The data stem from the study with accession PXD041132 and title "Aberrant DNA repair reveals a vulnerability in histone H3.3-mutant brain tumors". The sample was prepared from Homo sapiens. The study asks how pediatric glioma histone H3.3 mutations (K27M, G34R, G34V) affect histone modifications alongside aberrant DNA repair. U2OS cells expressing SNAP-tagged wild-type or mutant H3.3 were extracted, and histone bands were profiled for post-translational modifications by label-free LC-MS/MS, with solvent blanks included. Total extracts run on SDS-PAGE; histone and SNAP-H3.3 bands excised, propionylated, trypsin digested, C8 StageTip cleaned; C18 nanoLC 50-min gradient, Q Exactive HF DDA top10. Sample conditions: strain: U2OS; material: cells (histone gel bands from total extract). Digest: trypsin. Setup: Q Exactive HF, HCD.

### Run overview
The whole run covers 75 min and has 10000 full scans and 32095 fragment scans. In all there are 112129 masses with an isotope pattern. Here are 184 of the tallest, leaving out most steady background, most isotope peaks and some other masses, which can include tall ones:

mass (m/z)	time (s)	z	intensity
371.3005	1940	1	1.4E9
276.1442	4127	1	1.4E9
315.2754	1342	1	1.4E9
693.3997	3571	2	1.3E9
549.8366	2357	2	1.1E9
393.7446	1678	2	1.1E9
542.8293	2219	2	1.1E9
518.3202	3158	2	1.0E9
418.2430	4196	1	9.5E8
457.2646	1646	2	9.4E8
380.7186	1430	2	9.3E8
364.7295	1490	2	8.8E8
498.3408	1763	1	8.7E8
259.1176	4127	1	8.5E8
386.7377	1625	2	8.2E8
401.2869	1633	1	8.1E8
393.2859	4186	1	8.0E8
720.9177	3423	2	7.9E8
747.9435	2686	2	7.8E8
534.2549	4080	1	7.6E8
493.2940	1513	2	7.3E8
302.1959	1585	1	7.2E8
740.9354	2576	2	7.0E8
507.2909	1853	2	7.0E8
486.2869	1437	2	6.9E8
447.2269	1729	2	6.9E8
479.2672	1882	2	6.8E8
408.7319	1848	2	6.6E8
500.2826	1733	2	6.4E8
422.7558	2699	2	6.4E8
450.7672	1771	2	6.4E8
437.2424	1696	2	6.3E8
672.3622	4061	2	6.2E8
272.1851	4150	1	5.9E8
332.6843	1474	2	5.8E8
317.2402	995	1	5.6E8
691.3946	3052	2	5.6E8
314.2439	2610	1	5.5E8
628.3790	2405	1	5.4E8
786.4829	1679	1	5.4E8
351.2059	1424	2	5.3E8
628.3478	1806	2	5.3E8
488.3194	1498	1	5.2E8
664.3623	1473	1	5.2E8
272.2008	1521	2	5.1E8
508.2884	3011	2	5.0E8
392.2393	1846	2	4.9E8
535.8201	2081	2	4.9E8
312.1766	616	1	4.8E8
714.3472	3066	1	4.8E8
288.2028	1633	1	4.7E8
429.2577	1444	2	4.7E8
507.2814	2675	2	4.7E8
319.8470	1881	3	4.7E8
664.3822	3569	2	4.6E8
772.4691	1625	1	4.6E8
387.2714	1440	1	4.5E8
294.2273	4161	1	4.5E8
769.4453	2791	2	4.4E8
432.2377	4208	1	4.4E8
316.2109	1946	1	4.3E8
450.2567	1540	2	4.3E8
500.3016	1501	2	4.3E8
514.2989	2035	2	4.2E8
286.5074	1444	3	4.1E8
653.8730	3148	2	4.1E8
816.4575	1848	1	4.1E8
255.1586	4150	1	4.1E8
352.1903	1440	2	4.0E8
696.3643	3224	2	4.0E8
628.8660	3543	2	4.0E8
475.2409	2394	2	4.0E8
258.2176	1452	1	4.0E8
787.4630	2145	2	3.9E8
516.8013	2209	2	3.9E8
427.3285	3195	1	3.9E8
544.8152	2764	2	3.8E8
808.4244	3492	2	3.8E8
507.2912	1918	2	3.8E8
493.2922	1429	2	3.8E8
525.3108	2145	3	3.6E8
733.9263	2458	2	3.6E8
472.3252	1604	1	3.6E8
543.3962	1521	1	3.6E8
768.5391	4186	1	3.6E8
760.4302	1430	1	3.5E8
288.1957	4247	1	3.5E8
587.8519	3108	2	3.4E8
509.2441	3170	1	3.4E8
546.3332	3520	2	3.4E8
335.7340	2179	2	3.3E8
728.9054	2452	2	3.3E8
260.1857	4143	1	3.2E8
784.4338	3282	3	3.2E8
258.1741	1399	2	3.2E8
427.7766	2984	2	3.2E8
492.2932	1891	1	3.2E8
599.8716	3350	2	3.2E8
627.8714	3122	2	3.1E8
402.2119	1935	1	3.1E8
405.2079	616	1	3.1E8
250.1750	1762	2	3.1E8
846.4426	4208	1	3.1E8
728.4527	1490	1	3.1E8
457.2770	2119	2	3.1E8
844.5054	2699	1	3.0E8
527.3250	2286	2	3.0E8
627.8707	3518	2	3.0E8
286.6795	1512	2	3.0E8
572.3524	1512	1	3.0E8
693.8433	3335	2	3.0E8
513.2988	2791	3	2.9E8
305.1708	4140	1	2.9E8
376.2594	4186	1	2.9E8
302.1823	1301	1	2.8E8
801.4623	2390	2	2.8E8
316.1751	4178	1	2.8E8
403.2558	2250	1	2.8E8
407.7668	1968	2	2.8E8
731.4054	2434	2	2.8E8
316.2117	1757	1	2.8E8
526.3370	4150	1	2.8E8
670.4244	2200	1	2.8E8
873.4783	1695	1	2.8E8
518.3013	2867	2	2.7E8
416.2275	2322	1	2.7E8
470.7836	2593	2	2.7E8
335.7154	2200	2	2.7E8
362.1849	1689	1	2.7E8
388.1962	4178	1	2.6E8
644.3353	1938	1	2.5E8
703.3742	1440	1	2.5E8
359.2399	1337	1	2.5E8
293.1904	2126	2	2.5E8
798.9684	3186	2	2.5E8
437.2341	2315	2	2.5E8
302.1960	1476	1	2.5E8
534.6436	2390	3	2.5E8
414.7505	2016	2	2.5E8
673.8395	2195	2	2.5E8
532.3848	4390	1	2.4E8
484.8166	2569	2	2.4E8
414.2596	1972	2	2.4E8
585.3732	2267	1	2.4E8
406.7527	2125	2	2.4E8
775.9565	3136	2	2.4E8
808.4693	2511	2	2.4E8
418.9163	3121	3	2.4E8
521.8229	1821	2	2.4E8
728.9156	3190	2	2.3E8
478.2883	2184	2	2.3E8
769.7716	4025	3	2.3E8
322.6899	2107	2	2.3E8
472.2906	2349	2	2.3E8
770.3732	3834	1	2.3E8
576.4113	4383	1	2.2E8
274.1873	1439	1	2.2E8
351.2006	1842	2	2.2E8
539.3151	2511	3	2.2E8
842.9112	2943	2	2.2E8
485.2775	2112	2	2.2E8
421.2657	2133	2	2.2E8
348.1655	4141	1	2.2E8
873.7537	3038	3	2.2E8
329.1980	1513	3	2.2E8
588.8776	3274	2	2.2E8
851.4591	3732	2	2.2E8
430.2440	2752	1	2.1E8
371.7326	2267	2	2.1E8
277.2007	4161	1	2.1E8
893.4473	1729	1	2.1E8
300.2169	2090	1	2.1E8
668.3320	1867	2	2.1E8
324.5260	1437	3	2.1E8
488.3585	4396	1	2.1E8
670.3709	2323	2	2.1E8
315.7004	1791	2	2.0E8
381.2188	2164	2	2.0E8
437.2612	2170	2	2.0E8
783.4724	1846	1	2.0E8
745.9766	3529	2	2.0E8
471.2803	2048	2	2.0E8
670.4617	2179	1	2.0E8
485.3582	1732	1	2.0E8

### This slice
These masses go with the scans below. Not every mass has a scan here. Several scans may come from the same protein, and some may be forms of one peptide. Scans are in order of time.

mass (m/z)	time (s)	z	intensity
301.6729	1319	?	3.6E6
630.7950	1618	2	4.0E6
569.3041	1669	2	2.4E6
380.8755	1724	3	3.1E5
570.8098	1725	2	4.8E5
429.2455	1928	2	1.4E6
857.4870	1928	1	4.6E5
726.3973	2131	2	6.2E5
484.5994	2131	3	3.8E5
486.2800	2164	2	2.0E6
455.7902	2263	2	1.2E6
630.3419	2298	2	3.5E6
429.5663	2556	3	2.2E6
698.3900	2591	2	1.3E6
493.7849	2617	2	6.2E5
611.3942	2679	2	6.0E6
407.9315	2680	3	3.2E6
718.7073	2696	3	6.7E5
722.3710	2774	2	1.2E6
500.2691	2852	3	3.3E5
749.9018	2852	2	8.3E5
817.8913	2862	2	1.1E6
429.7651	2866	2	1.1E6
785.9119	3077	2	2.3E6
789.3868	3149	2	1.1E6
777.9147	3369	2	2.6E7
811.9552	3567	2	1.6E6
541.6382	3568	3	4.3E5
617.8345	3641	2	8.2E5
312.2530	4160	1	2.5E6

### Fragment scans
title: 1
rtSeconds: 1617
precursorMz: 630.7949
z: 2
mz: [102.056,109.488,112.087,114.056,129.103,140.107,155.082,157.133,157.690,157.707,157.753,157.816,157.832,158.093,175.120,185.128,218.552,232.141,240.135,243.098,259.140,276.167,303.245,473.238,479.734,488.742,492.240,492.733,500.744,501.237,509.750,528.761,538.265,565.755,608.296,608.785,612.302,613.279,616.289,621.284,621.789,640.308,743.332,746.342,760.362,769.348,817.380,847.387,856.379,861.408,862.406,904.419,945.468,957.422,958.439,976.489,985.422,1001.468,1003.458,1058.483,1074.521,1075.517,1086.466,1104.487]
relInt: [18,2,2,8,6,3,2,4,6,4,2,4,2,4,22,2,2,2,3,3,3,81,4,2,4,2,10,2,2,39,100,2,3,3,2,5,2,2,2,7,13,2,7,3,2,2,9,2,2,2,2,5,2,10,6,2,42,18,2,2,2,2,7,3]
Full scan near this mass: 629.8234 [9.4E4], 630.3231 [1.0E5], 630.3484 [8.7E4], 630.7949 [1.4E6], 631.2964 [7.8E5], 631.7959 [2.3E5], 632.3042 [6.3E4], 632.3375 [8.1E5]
Proposed sequence: (ac)-AEPGSRESETR, confident
Fragment ions: 175.120 (y1), 276.167 (y2), 492.240 (y4), 621.284 (y5), 509.750 (y9(2+)), 114.056 (b1), 243.098 (b2), 640.308 (b6), 769.348 (b7), 856.379 (b8), 985.422 (b9), 1086.466 (b10), 158.093 (y1-17), 259.140 (y2-17), 760.362 (y6-17), 847.387 (y7-17), 904.419 (y8-17), 1001.468 (y9-17), 500.744 (y9-18(2+)), 501.237 (y9-17(2+)), 565.755 (y10-17(2+)), 957.422 (a9), 1058.483 (a10), 621.789 (precursor-18(2+)), 155.082 (PG internal), 102.056 (imm. E), 112.087 (imm. R-17)

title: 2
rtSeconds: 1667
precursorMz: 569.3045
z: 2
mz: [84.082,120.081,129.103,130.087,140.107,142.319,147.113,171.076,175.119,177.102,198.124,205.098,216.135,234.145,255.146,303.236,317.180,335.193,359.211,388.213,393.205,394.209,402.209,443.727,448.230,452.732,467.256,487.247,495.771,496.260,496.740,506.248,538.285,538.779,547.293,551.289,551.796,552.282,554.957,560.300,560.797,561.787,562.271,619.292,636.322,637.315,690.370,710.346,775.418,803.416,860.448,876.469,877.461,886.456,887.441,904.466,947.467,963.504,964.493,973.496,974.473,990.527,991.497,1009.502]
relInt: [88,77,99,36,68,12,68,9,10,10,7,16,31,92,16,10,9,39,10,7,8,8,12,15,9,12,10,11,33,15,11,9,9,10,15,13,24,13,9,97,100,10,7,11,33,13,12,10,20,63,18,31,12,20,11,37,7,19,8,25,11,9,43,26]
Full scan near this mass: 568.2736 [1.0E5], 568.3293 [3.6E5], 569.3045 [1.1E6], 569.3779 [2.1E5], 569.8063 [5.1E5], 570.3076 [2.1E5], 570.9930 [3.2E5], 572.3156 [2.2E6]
Proposed sequence: FGSRNGK(prop)TSK, fairly confident
Fragment ions: 147.113 (y1), 234.145 (y2), 335.193 (y3), 690.370 (y6), 467.256 (y8(2+)), 990.527 (y9), 495.771 (y9(2+)), 205.098 (b2), 448.230 (b4), 562.271 (b5), 619.292 (b6), 803.416 (b7), 402.209 (b7(2+)), 904.466 (b8), 452.732 (b8(2+)), 991.497 (b9), 496.260 (b9(2+)), 129.103 (y1-18), 130.087 (y1-17), 216.135 (y2-18), 317.180 (y3-18), 393.205 (b7-18(2+)), 886.456 (b8-18), 887.441 (b8-17), 443.727 (b8-18(2+)), 973.496 (b9-18), 974.473 (b9-17), 487.247 (b9-18(2+)), 177.102 (a2), 775.418 (a7), 876.469 (a8), 963.504 (a9), 560.300 (precursor-18(2+)), 560.797 (precursor-17(2+)), 84.082 (imm. K-17), 120.081 (imm. F)

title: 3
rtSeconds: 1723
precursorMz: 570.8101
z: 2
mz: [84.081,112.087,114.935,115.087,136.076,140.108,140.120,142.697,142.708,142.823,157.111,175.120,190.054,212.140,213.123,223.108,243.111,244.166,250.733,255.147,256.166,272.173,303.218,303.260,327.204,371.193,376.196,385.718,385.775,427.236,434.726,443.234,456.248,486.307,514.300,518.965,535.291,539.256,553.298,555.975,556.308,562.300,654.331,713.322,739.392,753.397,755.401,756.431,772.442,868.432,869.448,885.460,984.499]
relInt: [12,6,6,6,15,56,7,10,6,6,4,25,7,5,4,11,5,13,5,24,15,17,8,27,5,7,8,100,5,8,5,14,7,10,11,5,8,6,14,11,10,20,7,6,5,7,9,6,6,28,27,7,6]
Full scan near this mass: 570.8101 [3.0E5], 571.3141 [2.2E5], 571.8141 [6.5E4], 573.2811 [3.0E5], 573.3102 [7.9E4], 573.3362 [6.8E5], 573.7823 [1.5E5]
Proposed sequence: AK(prop)DVRENPR, fairly confident
Fragment ions: 175.120 (y1), 272.173 (y2), 385.718 (y6(2+)), 885.460 (y7), 443.234 (y7(2+)), 535.291 (y8(2+)), 256.166 (b2), 371.193 (b3), 755.401 (b6), 869.448 (b7), 255.147 (y2-17), 654.331 (y5-17), 753.397 (y6-17), 868.432 (y7-17), 562.300 (precursor-17(2+)), 112.087 (imm. R-17)

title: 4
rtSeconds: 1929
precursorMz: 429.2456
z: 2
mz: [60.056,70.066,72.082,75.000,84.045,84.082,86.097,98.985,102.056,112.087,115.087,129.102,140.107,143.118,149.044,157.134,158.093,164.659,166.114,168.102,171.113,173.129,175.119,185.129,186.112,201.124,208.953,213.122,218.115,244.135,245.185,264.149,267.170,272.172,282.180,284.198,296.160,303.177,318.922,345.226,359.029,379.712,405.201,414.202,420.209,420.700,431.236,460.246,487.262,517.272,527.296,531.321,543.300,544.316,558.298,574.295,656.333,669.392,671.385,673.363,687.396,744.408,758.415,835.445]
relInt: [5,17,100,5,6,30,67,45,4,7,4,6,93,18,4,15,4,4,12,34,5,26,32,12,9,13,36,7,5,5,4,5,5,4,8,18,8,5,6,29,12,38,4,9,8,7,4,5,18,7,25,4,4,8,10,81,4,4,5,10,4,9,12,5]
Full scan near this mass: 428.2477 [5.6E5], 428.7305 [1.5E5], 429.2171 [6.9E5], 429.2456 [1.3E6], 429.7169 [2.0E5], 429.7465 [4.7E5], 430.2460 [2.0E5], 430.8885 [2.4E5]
Proposed sequence: VK(prop)GGDGIR, fairly confident
Fragment ions: 175.119 (y1), 345.226 (y3), 517.272 (y5), 574.295 (y6), 758.415 (y7), 379.712 (y7(2+)), 284.198 (b2), 158.093 (y1-17), 267.170 (b2-17), 414.202 (K(prop)GGD internal), 72.082 (imm. V), 86.097 (imm. L/I), 112.087 (imm. R-17)

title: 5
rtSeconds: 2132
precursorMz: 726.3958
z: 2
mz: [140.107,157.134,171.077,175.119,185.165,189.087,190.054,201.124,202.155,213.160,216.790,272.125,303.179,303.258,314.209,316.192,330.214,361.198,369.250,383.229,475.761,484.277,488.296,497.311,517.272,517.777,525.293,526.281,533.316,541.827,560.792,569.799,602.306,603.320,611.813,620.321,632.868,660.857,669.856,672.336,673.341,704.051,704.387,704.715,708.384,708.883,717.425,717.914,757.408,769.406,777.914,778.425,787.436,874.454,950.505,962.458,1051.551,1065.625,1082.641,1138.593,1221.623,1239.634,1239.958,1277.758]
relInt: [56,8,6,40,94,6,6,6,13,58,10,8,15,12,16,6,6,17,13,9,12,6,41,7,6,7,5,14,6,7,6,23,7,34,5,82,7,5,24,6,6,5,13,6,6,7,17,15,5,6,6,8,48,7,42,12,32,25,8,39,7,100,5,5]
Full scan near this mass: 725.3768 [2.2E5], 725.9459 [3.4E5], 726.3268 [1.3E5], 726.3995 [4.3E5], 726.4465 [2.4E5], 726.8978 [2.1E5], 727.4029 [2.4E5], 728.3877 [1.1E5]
Proposed sequence: IVTSTYK(prop)DGKGAR, fairly confident
Fragment ions: 175.119 (y1), 303.179 (y3), 488.296 (y5), 603.320 (y6), 787.436 (y7), 950.505 (y8), 475.761 (y8(2+)), 1051.551 (y9), 526.281 (y9(2+)), 1138.593 (y10), 569.799 (y10(2+)), 1239.634 (y11), 620.321 (y11(2+)), 669.856 (y12(2+)), 213.160 (b2), 314.209 (b3), 517.272 (y9-18(2+)), 560.792 (y10-18(2+)), 1221.623 (y11-18), 611.813 (y11-17(2+)), 660.857 (y12-18(2+)), 383.229 (b4-18), 484.277 (b5-18), 185.165 (a2), 171.077 (TS-18 internal), 189.087 (TS internal), 201.124 (VT internal), 517.777 (y9-18(2+) isotope)

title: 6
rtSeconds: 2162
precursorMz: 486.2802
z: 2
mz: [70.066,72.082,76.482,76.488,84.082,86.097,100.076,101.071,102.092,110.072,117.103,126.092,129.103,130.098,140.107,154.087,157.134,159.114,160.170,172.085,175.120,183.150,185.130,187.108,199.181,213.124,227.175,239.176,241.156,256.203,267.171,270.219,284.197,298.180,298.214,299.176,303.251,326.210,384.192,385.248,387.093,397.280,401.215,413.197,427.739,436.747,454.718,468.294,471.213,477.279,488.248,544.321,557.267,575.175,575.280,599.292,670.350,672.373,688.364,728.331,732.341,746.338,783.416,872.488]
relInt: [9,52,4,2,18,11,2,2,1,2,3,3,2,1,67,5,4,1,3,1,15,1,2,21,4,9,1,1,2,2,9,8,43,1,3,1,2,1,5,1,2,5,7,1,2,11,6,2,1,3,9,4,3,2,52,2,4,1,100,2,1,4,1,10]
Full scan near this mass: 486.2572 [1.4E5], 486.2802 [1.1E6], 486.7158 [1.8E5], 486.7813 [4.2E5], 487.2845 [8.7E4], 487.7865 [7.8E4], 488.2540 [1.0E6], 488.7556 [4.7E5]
Proposed sequence: VK(prop)LSSPER, fairly confident
Fragment ions: 175.120 (y1), 401.215 (y3), 488.248 (y4), 575.280 (y5), 688.364 (y6), 872.488 (y7), 436.747 (y7(2+)), 284.197 (b2), 397.280 (b3), 384.192 (y3-17), 557.267 (y5-18), 670.350 (y6-18), 427.739 (y7-18(2+)), 267.171 (b2-17), 256.203 (a2), 477.279 (precursor-18(2+)), 270.219 (K(prop)L-28 internal), 298.214 (K(prop)L internal), 385.248 (K(prop)LS internal), 70.066 (imm. P), 72.082 (imm. V), 86.097 (imm. L/I)

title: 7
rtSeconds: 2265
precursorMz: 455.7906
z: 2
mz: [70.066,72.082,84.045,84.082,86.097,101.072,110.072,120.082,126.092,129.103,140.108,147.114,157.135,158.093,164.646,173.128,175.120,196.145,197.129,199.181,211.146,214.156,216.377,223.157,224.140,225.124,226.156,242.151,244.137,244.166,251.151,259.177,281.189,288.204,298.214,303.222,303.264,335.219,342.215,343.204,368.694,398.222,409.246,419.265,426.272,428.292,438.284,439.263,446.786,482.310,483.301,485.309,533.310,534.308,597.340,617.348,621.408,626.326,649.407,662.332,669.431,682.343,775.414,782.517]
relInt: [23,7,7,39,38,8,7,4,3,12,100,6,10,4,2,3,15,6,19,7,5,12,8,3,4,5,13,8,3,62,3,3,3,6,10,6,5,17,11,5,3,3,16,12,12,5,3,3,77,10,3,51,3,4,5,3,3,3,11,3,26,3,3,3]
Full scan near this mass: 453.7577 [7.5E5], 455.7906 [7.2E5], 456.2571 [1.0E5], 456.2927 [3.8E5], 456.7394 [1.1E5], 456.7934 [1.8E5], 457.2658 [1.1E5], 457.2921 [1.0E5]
Proposed sequence: QLK(prop)GK(prop)PK, fairly confident
Fragment ions: 147.114 (y1), 244.166 (y2), 428.292 (y3), 485.309 (y4), 669.431 (y5), 335.219 (y5(2+)), 782.517 (y6), 242.151 (b2), 426.272 (b3), 129.103 (y1-18), 226.156 (y2-18), 224.140 (b2-18), 225.124 (b2-17), 409.246 (b3-17), 649.407 (b5-18), 101.072 (a1), 214.156 (a2), 446.786 (precursor-18(2+)), 298.214 (LK(prop) internal), 70.066 (imm. P), 84.045 (imm. Q-17), 84.082 (imm. K-17), 86.097 (imm. L/I)

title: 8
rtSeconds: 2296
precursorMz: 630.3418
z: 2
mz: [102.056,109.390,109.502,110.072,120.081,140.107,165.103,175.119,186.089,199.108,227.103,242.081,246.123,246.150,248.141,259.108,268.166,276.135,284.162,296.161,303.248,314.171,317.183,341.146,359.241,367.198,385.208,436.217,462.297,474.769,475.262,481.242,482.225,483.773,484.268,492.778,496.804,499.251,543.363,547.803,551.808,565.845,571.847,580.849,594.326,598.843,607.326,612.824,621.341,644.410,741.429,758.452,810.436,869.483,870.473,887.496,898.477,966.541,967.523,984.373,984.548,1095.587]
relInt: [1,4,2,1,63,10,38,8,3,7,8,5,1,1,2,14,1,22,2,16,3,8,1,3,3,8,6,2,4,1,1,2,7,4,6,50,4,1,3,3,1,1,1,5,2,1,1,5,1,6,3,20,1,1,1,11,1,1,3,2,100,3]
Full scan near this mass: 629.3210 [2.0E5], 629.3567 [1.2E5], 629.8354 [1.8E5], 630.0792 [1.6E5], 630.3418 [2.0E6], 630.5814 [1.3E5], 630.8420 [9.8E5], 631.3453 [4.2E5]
Proposed sequence: FQPENTK(prop)K(prop)R, fairly confident
Fragment ions: 175.119 (y1), 359.241 (y2), 543.363 (y3), 644.410 (y4), 758.452 (y5), 887.496 (y6), 984.548 (y7), 492.778 (y7(2+)), 276.135 (b2), 741.429 (y5-17), 869.483 (y6-18), 870.473 (y6-17), 966.541 (y7-18), 967.523 (y7-17), 483.773 (y7-18(2+)), 484.268 (y7-17(2+)), 1095.587 (y8-17), 547.803 (y8-18(2+)), 259.108 (b2-17), 248.141 (a2), 621.341 (precursor-18(2+)), 199.108 (PE-28 internal), 227.103 (PE internal), 341.146 (PEN internal), 810.436 (PENTK(prop)K(prop) internal), 102.056 (imm. E), 120.081 (imm. F)

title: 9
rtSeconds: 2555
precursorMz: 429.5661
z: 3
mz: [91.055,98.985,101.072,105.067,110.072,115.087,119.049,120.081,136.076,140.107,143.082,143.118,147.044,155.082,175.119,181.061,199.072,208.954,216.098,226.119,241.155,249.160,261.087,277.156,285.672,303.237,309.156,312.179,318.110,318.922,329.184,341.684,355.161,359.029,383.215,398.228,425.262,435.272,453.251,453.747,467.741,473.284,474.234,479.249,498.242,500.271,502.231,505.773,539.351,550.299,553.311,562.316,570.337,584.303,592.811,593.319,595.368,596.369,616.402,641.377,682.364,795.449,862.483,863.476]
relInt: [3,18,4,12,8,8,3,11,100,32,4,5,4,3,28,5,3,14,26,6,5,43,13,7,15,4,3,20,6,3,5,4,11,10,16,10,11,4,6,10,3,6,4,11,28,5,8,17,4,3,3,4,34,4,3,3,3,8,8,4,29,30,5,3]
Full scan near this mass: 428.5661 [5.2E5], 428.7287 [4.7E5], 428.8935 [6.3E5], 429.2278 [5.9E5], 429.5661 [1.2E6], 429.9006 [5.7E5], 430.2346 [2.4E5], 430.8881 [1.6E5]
Proposed sequence: YLSQLK(prop)DAHR, fairly confident
Fragment ions: 175.119 (y1), 312.179 (y2), 383.215 (y3), 498.242 (y4), 682.364 (y5), 341.684 (y5(2+)), 795.449 (y6), 398.228 (y6(2+)), 505.773 (y8(2+)), 562.316 (y9(2+)), 277.156 (b2), 453.251 (y7-18(2+)), 453.747 (y7-17(2+)), 553.311 (y9-18(2+)), 474.234 (b4-18), 249.160 (a2), 216.098 (SQ internal), 329.184 (LSQ internal), 101.072 (imm. Q), 110.072 (imm. H), 136.076 (imm. Y)

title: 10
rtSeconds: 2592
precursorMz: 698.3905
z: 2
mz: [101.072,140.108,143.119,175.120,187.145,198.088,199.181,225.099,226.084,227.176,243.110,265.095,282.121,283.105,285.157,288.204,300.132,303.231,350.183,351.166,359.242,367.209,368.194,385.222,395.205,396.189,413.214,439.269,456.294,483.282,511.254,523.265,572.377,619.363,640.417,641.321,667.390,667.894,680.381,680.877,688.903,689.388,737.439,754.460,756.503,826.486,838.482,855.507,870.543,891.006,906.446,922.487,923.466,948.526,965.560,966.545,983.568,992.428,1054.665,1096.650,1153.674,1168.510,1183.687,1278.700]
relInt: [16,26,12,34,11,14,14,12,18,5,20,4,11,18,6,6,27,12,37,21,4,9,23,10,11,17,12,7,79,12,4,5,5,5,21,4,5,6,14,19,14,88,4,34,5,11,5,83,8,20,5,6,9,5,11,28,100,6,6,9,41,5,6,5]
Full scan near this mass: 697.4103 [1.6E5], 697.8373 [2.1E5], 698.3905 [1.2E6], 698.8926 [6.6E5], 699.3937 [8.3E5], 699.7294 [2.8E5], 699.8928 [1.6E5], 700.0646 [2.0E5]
Proposed sequence: QNGIQTNK(prop)PALR, fairly confident
Fragment ions: 175.120 (y1), 288.204 (y2), 359.242 (y3), 456.294 (y4), 640.417 (y5), 754.460 (y6), 855.507 (y7), 983.568 (y8), 1096.650 (y9), 1153.674 (y10), 243.110 (b2), 300.132 (b3), 413.214 (b4), 439.269 (y4-17), 737.439 (y6-17), 838.482 (y7-17), 965.560 (y8-18), 966.545 (y8-17), 483.282 (y8-18(2+)), 225.099 (b2-18), 226.084 (b2-17), 282.121 (b3-18), 283.105 (b3-17), 395.205 (b4-18), 396.189 (b4-17), 523.265 (b5-18), 922.487 (b8-18), 923.466 (b8-17), 101.072 (a1), 385.222 (a4), 689.388 (precursor-18(2+)), 285.157 (NGI internal)

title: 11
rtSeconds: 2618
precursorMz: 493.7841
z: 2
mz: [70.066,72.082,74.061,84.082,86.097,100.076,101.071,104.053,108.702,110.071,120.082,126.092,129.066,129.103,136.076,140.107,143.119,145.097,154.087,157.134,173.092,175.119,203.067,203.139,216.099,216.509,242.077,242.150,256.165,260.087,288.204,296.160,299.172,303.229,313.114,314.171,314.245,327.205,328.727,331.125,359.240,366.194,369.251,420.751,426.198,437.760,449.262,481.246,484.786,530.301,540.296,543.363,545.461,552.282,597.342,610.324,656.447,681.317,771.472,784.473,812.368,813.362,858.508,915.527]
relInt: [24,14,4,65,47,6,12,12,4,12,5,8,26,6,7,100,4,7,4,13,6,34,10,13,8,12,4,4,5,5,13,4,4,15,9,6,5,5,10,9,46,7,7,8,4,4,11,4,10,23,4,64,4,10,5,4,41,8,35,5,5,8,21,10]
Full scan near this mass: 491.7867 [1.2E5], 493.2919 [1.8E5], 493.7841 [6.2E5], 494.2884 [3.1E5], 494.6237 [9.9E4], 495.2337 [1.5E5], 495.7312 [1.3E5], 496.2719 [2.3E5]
Proposed sequence: AGSDLK(prop)ALR, fairly confident
Fragment ions: 175.119 (y1), 288.204 (y2), 359.240 (y3), 543.363 (y4), 656.447 (y5), 328.727 (y5(2+)), 771.472 (y6), 858.508 (y7), 915.527 (y8), 129.066 (b2), 216.099 (b3), 331.125 (b4), 420.751 (y7-18(2+)), 449.262 (y8-18(2+)), 313.114 (b4-18), 426.198 (b5-18), 610.324 (b6-18), 101.071 (a2), 484.786 (precursor-18(2+)), 203.067 (SD internal), 242.077 (GSD-18 internal), 256.165 (K(prop)A internal), 260.087 (GSD internal), 369.251 (LK(prop)A internal), 86.097 (imm. L/I)

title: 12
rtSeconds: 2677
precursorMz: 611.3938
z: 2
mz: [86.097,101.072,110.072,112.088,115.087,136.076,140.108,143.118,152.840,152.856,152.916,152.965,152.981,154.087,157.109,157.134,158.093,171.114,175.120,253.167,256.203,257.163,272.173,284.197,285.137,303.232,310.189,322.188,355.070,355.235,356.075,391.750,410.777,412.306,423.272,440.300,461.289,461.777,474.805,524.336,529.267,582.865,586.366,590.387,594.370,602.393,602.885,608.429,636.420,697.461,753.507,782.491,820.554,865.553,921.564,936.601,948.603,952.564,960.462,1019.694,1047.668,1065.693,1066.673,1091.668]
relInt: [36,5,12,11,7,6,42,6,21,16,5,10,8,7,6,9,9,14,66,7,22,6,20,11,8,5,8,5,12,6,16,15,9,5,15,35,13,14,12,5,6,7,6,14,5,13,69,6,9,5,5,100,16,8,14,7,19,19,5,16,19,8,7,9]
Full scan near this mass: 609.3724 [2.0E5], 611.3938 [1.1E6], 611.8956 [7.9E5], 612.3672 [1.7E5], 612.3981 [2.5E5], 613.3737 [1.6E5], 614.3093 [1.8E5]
Proposed sequence: LGLRPVK(prop)QVR, fairly confident
Fragment ions: 175.120 (y1), 586.366 (y4), 782.491 (y6), 391.750 (y6(2+)), 171.114 (b2), 284.197 (b3), 440.300 (b4), 636.420 (b6), 820.554 (b7), 410.777 (b7(2+)), 948.603 (b8), 474.805 (b8(2+)), 1047.668 (b9), 524.336 (b9(2+)), 157.109 (y1-18), 158.093 (y1-17), 257.163 (y2-17), 921.564 (y7-17), 461.289 (y7-17(2+)), 1091.668 (y9-17), 423.272 (b4-17), 143.118 (a2), 256.203 (a3), 412.306 (a4), 608.429 (a6), 602.393 (precursor-18(2+)), 602.885 (precursor-17(2+)), 86.097 (imm. L/I), 101.072 (imm. Q), 112.088 (imm. R-17)

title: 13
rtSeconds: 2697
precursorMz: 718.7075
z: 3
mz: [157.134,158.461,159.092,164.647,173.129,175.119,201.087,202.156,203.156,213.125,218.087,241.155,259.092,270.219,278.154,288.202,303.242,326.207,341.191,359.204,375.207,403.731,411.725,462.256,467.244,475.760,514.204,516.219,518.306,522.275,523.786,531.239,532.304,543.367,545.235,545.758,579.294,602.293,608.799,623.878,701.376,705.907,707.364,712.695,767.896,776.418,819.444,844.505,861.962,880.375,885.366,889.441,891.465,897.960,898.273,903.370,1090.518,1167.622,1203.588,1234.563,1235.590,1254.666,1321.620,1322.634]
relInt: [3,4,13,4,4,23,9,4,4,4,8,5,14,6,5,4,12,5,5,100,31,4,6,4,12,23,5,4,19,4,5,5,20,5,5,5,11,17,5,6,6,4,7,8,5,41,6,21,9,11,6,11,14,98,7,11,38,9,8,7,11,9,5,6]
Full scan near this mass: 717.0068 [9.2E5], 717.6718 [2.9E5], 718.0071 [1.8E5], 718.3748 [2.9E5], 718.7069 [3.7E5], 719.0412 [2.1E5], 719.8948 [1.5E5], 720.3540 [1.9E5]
Proposed sequence: RRQLMHQLPIYDQDPSR via the M+1 peak, fairly confident
Fragment ions: 175.119 (y1), 359.204 (y3), 602.293 (y5), 880.375 (y7), 1090.518 (y9), 545.758 (y9(2+)), 1203.588 (y10), 411.725 (b6(2+)), 475.760 (b7(2+)), 532.304 (b8(2+)), 776.418 (b12(2+)), 897.960 (b14(2+)), 341.191 (y3-18), 467.244 (b7-17(2+)), 523.786 (b8-17(2+)), 767.896 (b12-17(2+)), 889.441 (b14-17(2+)), 712.695 (precursor-17(3+))

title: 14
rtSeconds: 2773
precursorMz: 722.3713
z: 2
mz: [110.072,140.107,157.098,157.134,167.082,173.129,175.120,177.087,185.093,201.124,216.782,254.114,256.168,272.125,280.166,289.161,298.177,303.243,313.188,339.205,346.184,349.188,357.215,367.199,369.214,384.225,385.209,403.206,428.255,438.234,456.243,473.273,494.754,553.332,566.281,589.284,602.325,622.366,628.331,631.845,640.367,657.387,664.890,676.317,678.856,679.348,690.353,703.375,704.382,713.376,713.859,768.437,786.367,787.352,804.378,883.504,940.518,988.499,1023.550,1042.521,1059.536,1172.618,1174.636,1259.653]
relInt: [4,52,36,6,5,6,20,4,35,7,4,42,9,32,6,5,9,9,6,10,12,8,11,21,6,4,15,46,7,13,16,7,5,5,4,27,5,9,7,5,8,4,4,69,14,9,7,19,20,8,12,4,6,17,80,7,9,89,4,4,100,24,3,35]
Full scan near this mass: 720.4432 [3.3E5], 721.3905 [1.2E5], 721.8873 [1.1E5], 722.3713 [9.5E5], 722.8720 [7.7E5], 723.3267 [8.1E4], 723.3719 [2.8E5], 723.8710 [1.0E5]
Proposed sequence: SPSLAK(prop)QSWGGGGR, fairly confident
Fragment ions: 175.120 (y1), 289.161 (y3), 346.184 (y4), 403.206 (y5), 589.284 (y6), 676.317 (y7), 804.378 (y8), 988.499 (y9), 494.754 (y9(2+)), 1059.536 (y10), 1172.618 (y11), 1259.653 (y12), 678.856 (y13(2+)), 185.093 (b2), 272.125 (b3), 385.209 (b4), 456.243 (b5), 640.367 (b6), 786.367 (y8-18), 787.352 (y8-17), 167.082 (b2-18), 254.114 (b3-18), 367.199 (b4-18), 438.234 (b5-18), 157.098 (a2), 357.215 (a4), 428.255 (a5), 713.859 (precursor-17(2+)), 173.129 (SL-28 internal), 201.124 (SL internal), 256.168 (AK(prop) internal), 280.166 (PSL-18 internal), 298.177 (PSL internal), 313.188 (K(prop)Q internal), 369.214 (PSLA internal), 384.225 (AK(prop)Q internal), 553.332 (PSLAK(prop) internal)

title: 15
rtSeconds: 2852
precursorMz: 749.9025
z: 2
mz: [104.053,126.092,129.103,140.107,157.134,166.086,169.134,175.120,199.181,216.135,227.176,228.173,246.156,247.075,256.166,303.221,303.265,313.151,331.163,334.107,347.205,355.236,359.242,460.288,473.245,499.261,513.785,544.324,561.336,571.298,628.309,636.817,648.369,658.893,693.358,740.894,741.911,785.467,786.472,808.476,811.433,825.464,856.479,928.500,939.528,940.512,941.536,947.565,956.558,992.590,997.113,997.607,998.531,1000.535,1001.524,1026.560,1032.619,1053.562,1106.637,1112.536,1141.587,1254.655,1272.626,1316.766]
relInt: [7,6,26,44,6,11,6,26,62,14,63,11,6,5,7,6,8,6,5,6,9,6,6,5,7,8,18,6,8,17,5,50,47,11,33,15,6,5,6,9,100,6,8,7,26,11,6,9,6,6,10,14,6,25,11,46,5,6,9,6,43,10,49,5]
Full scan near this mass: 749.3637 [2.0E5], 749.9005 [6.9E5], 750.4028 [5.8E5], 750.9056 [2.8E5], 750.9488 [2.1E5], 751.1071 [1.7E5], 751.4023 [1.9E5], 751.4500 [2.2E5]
Proposed sequence: LLMDSKYSTLTAR, confident
Fragment ions: 175.120 (y1), 246.156 (y2), 347.205 (y3), 460.288 (y4), 561.336 (y5), 648.369 (y6), 811.433 (y7), 939.528 (y8), 1026.560 (y9), 513.785 (y9(2+)), 1141.587 (y10), 571.298 (y10(2+)), 1272.626 (y11), 636.817 (y11(2+)), 693.358 (y12(2+)), 227.176 (b2), 473.245 (b4), 628.309 (y11-17(2+)), 199.181 (a2), 740.894 (precursor-18(2+)), 216.135 (SK internal), 247.075 (MD internal), 313.151 (DSK-18 internal), 331.163 (DSK internal), 334.107 (MDS internal), 104.053 (imm. M)

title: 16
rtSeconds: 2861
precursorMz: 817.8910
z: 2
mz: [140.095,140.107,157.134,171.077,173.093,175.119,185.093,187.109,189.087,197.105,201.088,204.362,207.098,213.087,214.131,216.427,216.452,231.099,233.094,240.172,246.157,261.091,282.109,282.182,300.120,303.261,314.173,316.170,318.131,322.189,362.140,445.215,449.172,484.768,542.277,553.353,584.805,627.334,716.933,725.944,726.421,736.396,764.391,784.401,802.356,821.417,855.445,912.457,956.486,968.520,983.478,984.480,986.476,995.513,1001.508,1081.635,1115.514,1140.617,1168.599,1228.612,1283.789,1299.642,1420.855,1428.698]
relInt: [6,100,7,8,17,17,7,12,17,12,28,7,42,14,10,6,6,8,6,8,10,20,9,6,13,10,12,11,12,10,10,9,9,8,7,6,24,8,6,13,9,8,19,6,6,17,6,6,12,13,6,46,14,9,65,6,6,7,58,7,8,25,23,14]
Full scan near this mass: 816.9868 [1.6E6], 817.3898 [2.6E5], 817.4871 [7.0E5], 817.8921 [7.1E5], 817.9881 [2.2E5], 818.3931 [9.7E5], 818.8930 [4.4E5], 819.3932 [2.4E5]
Proposed sequence: AELEK(prop)HGYK(prop)METS, fairly confident
Fragment ions: 207.098 (y2), 201.088 (b2), 314.173 (b3), 627.334 (b5), 764.391 (b6), 821.417 (b7), 984.480 (b8), 1168.599 (b9), 584.805 (b9(2+)), 1299.642 (b10), 189.087 (y2-18), 318.131 (y3-18), 449.172 (y4-18), 173.093 (a2), 736.396 (a6), 956.486 (a8), 362.140 (MET internal), 445.215 (K(prop)ME internal), 542.277 (K(prop)HGY internal)

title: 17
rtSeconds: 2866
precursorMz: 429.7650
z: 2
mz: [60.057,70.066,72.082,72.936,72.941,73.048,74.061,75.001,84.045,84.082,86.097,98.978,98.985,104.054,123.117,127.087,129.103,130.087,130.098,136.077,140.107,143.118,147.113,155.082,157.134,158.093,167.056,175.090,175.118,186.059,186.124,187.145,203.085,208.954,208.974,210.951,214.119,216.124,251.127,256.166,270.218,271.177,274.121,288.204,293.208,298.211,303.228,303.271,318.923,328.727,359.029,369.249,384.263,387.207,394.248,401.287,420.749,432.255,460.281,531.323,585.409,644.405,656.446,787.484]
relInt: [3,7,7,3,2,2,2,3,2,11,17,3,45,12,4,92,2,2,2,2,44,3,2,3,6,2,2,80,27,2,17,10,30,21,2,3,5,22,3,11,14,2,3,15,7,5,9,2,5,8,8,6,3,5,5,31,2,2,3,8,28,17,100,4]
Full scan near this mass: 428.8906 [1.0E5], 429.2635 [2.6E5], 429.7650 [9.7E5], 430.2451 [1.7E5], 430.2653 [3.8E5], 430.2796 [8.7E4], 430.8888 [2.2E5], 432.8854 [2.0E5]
Proposed sequence: AMAK(prop)LLR, fairly confident
Fragment ions: 175.118 (y1), 288.204 (y2), 401.287 (y3), 585.409 (y4), 293.208 (y4(2+)), 656.446 (y5), 328.727 (y5(2+)), 787.484 (y6), 394.248 (y6(2+)), 203.085 (b2), 274.121 (b3), 158.093 (y1-17), 271.177 (y2-17), 384.263 (y3-17), 175.090 (a2), 256.166 (AK(prop) internal), 270.218 (K(prop)L-28 internal), 298.211 (K(prop)L internal), 369.249 (AK(prop)L internal), 387.207 (MAK(prop) internal), 86.097 (imm. L/I), 104.054 (imm. M)

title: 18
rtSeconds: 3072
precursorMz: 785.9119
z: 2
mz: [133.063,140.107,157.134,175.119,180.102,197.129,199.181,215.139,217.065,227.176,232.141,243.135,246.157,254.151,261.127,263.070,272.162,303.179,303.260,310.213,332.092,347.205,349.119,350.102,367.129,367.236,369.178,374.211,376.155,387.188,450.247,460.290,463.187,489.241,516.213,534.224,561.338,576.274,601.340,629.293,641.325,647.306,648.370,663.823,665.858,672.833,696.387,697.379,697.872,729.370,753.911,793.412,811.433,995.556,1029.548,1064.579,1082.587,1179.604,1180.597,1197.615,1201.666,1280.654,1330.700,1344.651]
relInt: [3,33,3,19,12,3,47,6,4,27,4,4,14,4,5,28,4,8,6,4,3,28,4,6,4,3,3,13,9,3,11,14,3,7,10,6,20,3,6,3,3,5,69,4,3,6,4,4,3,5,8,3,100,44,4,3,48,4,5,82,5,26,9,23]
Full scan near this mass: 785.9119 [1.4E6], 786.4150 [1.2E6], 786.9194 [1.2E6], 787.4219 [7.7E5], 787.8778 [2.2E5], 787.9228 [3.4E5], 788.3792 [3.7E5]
Against scan 15, this peptide measures about 72.02 Da heavier. Recurring here: scan 15's b2, y1, y2, y3, y4, y5, y6 and y7. Moved by the same mass, divided by the ion's charge: that scan's y11 to 1344.651, y11(2+) to 672.833, y12(2+) to 729.370.
Proposed sequence: LLM(ox)DSK(prop)YSTLTAR, fairly confident
Fragment ions: 175.119 (y1), 246.157 (y2), 347.205 (y3), 460.290 (y4), 561.338 (y5), 648.370 (y6), 811.433 (y7), 995.556 (y8), 1082.587 (y9), 1197.615 (y10), 1344.651 (y11), 672.833 (y11(2+)), 729.370 (y12(2+)), 227.176 (b2), 374.211 (b3), 489.241 (b4), 576.274 (b5), 1064.579 (y9-18), 1179.604 (y10-18), 1180.597 (y10-17), 1280.654 (y11-64), 663.823 (y11-18(2+)), 310.213 (b3-64), 199.181 (a2), 753.911 (precursor-64(2+)), 197.129 (TL-18 internal), 215.139 (TL internal), 254.151 (SK(prop)-18 internal), 261.127 (LM(ox) internal), 263.070 (M(ox)D internal), 272.162 (SK(prop) internal), 332.092 (M(ox)DS-18 internal), 350.102 (M(ox)DS internal), 369.178 (DSK(prop)-18 internal), 376.155 (LM(ox)D internal), 387.188 (DSK(prop) internal), 463.187 (LM(ox)DS internal), 534.224 (M(ox)DSK(prop) internal)

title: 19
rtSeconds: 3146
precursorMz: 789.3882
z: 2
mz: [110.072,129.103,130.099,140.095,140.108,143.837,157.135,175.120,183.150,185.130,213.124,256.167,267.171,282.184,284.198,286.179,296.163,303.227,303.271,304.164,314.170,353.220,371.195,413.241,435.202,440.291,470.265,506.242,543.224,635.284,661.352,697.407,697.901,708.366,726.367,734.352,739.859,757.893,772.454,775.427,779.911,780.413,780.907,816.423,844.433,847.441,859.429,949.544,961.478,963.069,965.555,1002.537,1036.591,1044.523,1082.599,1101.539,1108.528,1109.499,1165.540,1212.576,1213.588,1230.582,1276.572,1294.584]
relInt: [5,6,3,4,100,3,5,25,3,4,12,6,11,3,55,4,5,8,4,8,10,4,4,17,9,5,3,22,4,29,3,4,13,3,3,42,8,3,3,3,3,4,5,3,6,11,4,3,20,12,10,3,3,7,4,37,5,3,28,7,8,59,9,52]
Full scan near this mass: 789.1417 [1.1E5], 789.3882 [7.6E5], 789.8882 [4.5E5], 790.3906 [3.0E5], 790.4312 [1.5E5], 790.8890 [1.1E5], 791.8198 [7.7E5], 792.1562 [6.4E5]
Proposed sequence: VK(prop)EGM(ox)NIVEAMER, fairly confident
Fragment ions: 175.120 (y1), 304.164 (y2), 435.202 (y3), 506.242 (y4), 635.284 (y5), 734.352 (y6), 847.441 (y7), 961.478 (y8), 1108.528 (y9), 1165.540 (y10), 1294.584 (y11), 739.859 (y12(2+)), 284.198 (b2), 413.241 (b3), 470.265 (b4), 844.433 (b7), 1044.523 (y9-64), 1101.539 (y10-64), 1230.582 (y11-64), 1276.572 (y11-18), 267.171 (b2-17), 286.179 (K(prop)E-28 internal), 296.163 (K(prop)E-18 internal), 314.170 (K(prop)E internal), 371.195 (K(prop)EG internal)

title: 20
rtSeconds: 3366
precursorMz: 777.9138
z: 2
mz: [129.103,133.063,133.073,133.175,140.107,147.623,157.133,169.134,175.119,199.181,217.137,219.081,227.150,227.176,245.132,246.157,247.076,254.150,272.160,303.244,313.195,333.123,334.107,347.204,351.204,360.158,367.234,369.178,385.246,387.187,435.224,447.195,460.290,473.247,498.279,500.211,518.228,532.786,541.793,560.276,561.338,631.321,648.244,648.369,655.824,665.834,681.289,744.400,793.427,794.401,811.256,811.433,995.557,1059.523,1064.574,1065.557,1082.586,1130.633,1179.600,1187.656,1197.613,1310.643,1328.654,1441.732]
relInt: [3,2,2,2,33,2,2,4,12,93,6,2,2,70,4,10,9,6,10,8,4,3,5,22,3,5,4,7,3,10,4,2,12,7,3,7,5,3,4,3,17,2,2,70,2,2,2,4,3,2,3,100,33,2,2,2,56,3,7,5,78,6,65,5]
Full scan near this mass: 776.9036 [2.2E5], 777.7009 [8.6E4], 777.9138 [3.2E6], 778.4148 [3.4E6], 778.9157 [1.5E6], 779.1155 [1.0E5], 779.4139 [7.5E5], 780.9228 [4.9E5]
Compared with scan 18, the neutral mass is about 16.00 Da lighter. Shared peaks include scan 18's y3, y4, y5, y6, y7, y8, y9 and y10. Moved by the same mass: scan 18's b4 to 473.247, b5 to 560.276, y11 to 1328.654.
Proposed sequence: LLMDSK(prop)YSTLTAR, fairly confident
Fragment ions: 175.119 (y1), 246.157 (y2), 347.204 (y3), 460.290 (y4), 561.338 (y5), 648.369 (y6), 811.433 (y7), 995.557 (y8), 498.279 (y8(2+)), 1082.586 (y9), 541.793 (y9(2+)), 1197.613 (y10), 1328.654 (y11), 1441.732 (y12), 227.176 (b2), 473.247 (b4), 560.276 (b5), 744.400 (b6), 793.427 (y7-18), 794.401 (y7-17), 1064.574 (y9-18), 1065.557 (y9-17), 532.786 (y9-18(2+)), 1179.600 (y10-18), 1310.643 (y11-18), 655.824 (y11-18(2+)), 199.181 (a2), 217.137 (LM-28 internal), 219.081 (MD-28 internal), 245.132 (LM internal), 247.076 (MD internal), 254.150 (SK(prop)-18 internal), 272.160 (SK(prop) internal), 334.107 (MDS internal), 360.158 (LMD internal), 369.178 (DSK(prop)-18 internal), 387.187 (DSK(prop) internal), 435.224 (SK(prop)Y internal), 447.195 (LMDS internal), 518.228 (MDSK(prop) internal)

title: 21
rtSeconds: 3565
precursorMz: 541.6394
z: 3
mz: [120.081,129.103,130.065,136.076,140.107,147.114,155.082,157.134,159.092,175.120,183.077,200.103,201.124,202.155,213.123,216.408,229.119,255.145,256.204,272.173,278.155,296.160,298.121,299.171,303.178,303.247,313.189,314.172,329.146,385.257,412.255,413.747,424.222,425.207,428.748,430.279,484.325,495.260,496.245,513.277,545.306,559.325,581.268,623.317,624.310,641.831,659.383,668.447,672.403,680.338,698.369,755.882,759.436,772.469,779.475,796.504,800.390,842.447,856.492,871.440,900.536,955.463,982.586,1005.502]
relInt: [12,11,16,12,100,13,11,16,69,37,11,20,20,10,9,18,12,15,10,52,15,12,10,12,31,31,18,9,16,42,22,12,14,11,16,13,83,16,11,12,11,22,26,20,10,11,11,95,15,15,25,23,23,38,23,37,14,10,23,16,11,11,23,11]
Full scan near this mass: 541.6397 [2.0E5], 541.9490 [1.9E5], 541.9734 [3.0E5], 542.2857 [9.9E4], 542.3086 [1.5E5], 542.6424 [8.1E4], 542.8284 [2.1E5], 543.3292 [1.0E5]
Proposed sequence: QAELAQWQK(prop)VLPR, fairly confident
Fragment ions: 175.120 (y1), 272.173 (y2), 385.257 (y3), 484.325 (y4), 668.447 (y5), 796.504 (y6), 982.586 (y7), 200.103 (b2), 329.146 (b3), 955.463 (b8), 255.145 (y2-17), 779.475 (y6-17), 183.077 (b2-17), 424.222 (b4-18), 425.207 (b4-17), 495.260 (b5-18), 496.245 (b5-17), 623.317 (b6-18), 296.160 (AEL-18 internal), 313.189 (QK(prop) internal), 314.172 (AEL internal), 412.255 (QK(prop)V internal), 159.092 (imm. W)

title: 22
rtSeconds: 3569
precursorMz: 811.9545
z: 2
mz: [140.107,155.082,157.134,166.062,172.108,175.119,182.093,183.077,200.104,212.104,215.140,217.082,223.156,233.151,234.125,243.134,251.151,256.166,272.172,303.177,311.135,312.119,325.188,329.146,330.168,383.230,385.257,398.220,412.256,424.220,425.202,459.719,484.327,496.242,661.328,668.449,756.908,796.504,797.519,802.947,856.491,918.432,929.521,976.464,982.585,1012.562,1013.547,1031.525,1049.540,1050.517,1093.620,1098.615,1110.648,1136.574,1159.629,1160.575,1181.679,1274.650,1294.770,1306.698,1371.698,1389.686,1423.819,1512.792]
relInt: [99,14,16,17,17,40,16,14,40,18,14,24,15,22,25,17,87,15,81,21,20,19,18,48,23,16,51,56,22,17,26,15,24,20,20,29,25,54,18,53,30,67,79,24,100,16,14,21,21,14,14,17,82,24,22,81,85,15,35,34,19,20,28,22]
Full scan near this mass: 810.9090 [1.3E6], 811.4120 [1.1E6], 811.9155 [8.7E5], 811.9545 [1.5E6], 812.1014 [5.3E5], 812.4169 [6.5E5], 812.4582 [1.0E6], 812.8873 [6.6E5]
Same neutral mass as scan 21, at another charge and at about the same time. Recurring here: that scan's b3, y1, y2, y3, y4, y5, y6 and y7.
Proposed sequence: QAELAQWQK(prop)VLPR, fairly confident
Fragment ions: 175.119 (y1), 272.172 (y2), 385.257 (y3), 484.327 (y4), 668.449 (y5), 796.504 (y6), 982.585 (y7), 1110.648 (y8), 1181.679 (y9), 1294.770 (y10), 1423.819 (y11), 200.104 (b2), 329.146 (b3), 1093.620 (y8-17), 182.093 (b2-18), 183.077 (b2-17), 311.135 (b3-18), 312.119 (b3-17), 424.220 (b4-18), 425.202 (b4-17), 496.242 (b5-17), 172.108 (a2), 802.947 (precursor-18(2+)), 215.140 (EL-28 internal), 243.134 (EL internal), 412.256 (QK(prop)V internal)

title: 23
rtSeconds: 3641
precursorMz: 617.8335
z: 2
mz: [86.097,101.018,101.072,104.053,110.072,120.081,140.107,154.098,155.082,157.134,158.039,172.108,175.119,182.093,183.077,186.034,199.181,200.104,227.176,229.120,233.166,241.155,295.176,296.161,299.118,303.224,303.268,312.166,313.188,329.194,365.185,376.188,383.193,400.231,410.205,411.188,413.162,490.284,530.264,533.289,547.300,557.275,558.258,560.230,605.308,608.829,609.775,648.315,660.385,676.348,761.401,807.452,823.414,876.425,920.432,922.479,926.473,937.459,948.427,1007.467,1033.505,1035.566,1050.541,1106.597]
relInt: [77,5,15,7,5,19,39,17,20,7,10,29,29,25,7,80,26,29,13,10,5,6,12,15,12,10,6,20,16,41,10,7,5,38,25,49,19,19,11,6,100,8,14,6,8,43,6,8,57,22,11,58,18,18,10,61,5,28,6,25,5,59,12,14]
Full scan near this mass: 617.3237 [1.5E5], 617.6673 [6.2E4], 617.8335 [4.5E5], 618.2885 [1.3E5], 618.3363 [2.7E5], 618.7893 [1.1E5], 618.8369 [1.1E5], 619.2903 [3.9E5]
Proposed sequence: QALDFIFAPGR, confident
Fragment ions: 175.119 (y1), 329.194 (y3), 400.231 (y4), 547.300 (y5), 660.385 (y6), 807.452 (y7), 922.479 (y8), 1035.566 (y9), 1106.597 (y10), 200.104 (b2), 313.188 (b3), 312.166 (y3-17), 182.093 (b2-18), 183.077 (b2-17), 295.176 (b3-18), 296.161 (b3-17), 410.205 (b4-18), 411.188 (b4-17), 557.275 (b5-18), 558.258 (b5-17), 101.072 (a1), 172.108 (a2), 608.829 (precursor-18(2+)), 155.082 (PG internal), 229.120 (LD internal), 376.188 (LDF internal), 86.097 (imm. L/I), 120.081 (imm. F)

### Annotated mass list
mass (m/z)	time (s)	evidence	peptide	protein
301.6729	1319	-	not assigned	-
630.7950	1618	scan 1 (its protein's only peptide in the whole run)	(ac)-AEPGSRESETR	MPST (rests on one peptide)
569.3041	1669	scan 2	FGSRNGK(prop)TSK	PPIA
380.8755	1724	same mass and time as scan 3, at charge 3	AK(prop)DVRENPR	HYOU1
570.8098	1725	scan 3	AK(prop)DVRENPR	HYOU1
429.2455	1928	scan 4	VK(prop)GGDGIR	LMCD1
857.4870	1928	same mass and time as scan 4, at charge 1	VK(prop)GGDGIR	LMCD1
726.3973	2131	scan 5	IVTSTYK(prop)DGKGAR	CTSZ
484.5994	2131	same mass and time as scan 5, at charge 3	IVTSTYK(prop)DGKGAR	CTSZ
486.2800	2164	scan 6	VK(prop)LSSPER	COPE
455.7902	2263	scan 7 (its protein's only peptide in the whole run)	QLK(prop)GK(prop)PK	SMCO4 (rests on one peptide)
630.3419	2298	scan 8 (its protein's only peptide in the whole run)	FQPENTK(prop)K(prop)R	SERPINE2 (rests on one peptide)
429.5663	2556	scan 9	YLSQLK(prop)DAHR	COPE
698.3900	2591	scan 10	QNGIQTNK(prop)PALR	STX5
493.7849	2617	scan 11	AGSDLK(prop)ALR	RPP30
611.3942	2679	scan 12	LGLRPVK(prop)QVR	MRPL53
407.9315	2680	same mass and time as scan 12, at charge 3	LGLRPVK(prop)QVR	MRPL53
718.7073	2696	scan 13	RRQLMHQLPIYDQDPSR via the M+1 peak	LMCD1
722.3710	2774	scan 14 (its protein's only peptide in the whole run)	SPSLAK(prop)QSWGGGGR	LDLRAP1 (rests on one peptide)
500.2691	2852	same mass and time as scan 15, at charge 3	LLMDSKYSTLTAR	LMCD1
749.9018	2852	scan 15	LLMDSKYSTLTAR	LMCD1
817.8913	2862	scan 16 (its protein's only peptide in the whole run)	AELEK(prop)HGYK(prop)METS	SEM1 (rests on one peptide)
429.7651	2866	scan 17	AMAK(prop)LLR	HYOU1
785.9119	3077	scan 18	LLM(ox)DSK(prop)YSTLTAR	LMCD1
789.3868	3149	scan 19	VK(prop)EGM(ox)NIVEAMER	PPIA
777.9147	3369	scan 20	LLMDSK(prop)YSTLTAR	LMCD1
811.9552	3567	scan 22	QAELAQWQK(prop)VLPR	COA3
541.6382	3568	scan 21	QAELAQWQK(prop)VLPR	COA3
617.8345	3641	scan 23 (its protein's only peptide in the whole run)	QALDFIFAPGR	ASPHD2 (rests on one peptide)
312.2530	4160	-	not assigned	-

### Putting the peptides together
- Scans 2 and 19: 2 peptides of Peptidyl-prolyl cis-trans isomerase A (PPIA, P62937). These scans cover residues 132-154 of its 165 residues.
- Scans 3 and 17: 2 peptides of Hypoxia up-regulated protein 1 (HYOU1, Q9Y4L1). These scans cover residues 296-311 of its 999 residues.
- Scans 4, 13, 15, 18 and 20: 3 peptides of LIM and cysteine-rich domains protein 1 (LMCD1, Q9NZU5). These scans cover residues 72-92 and 154-170 of its 365 residues.
- Scans 6 and 9: 2 peptides of Coatomer subunit epsilon (COPE, O14579). These scans cover residues 41-48 and 273-282 of its 308 residues.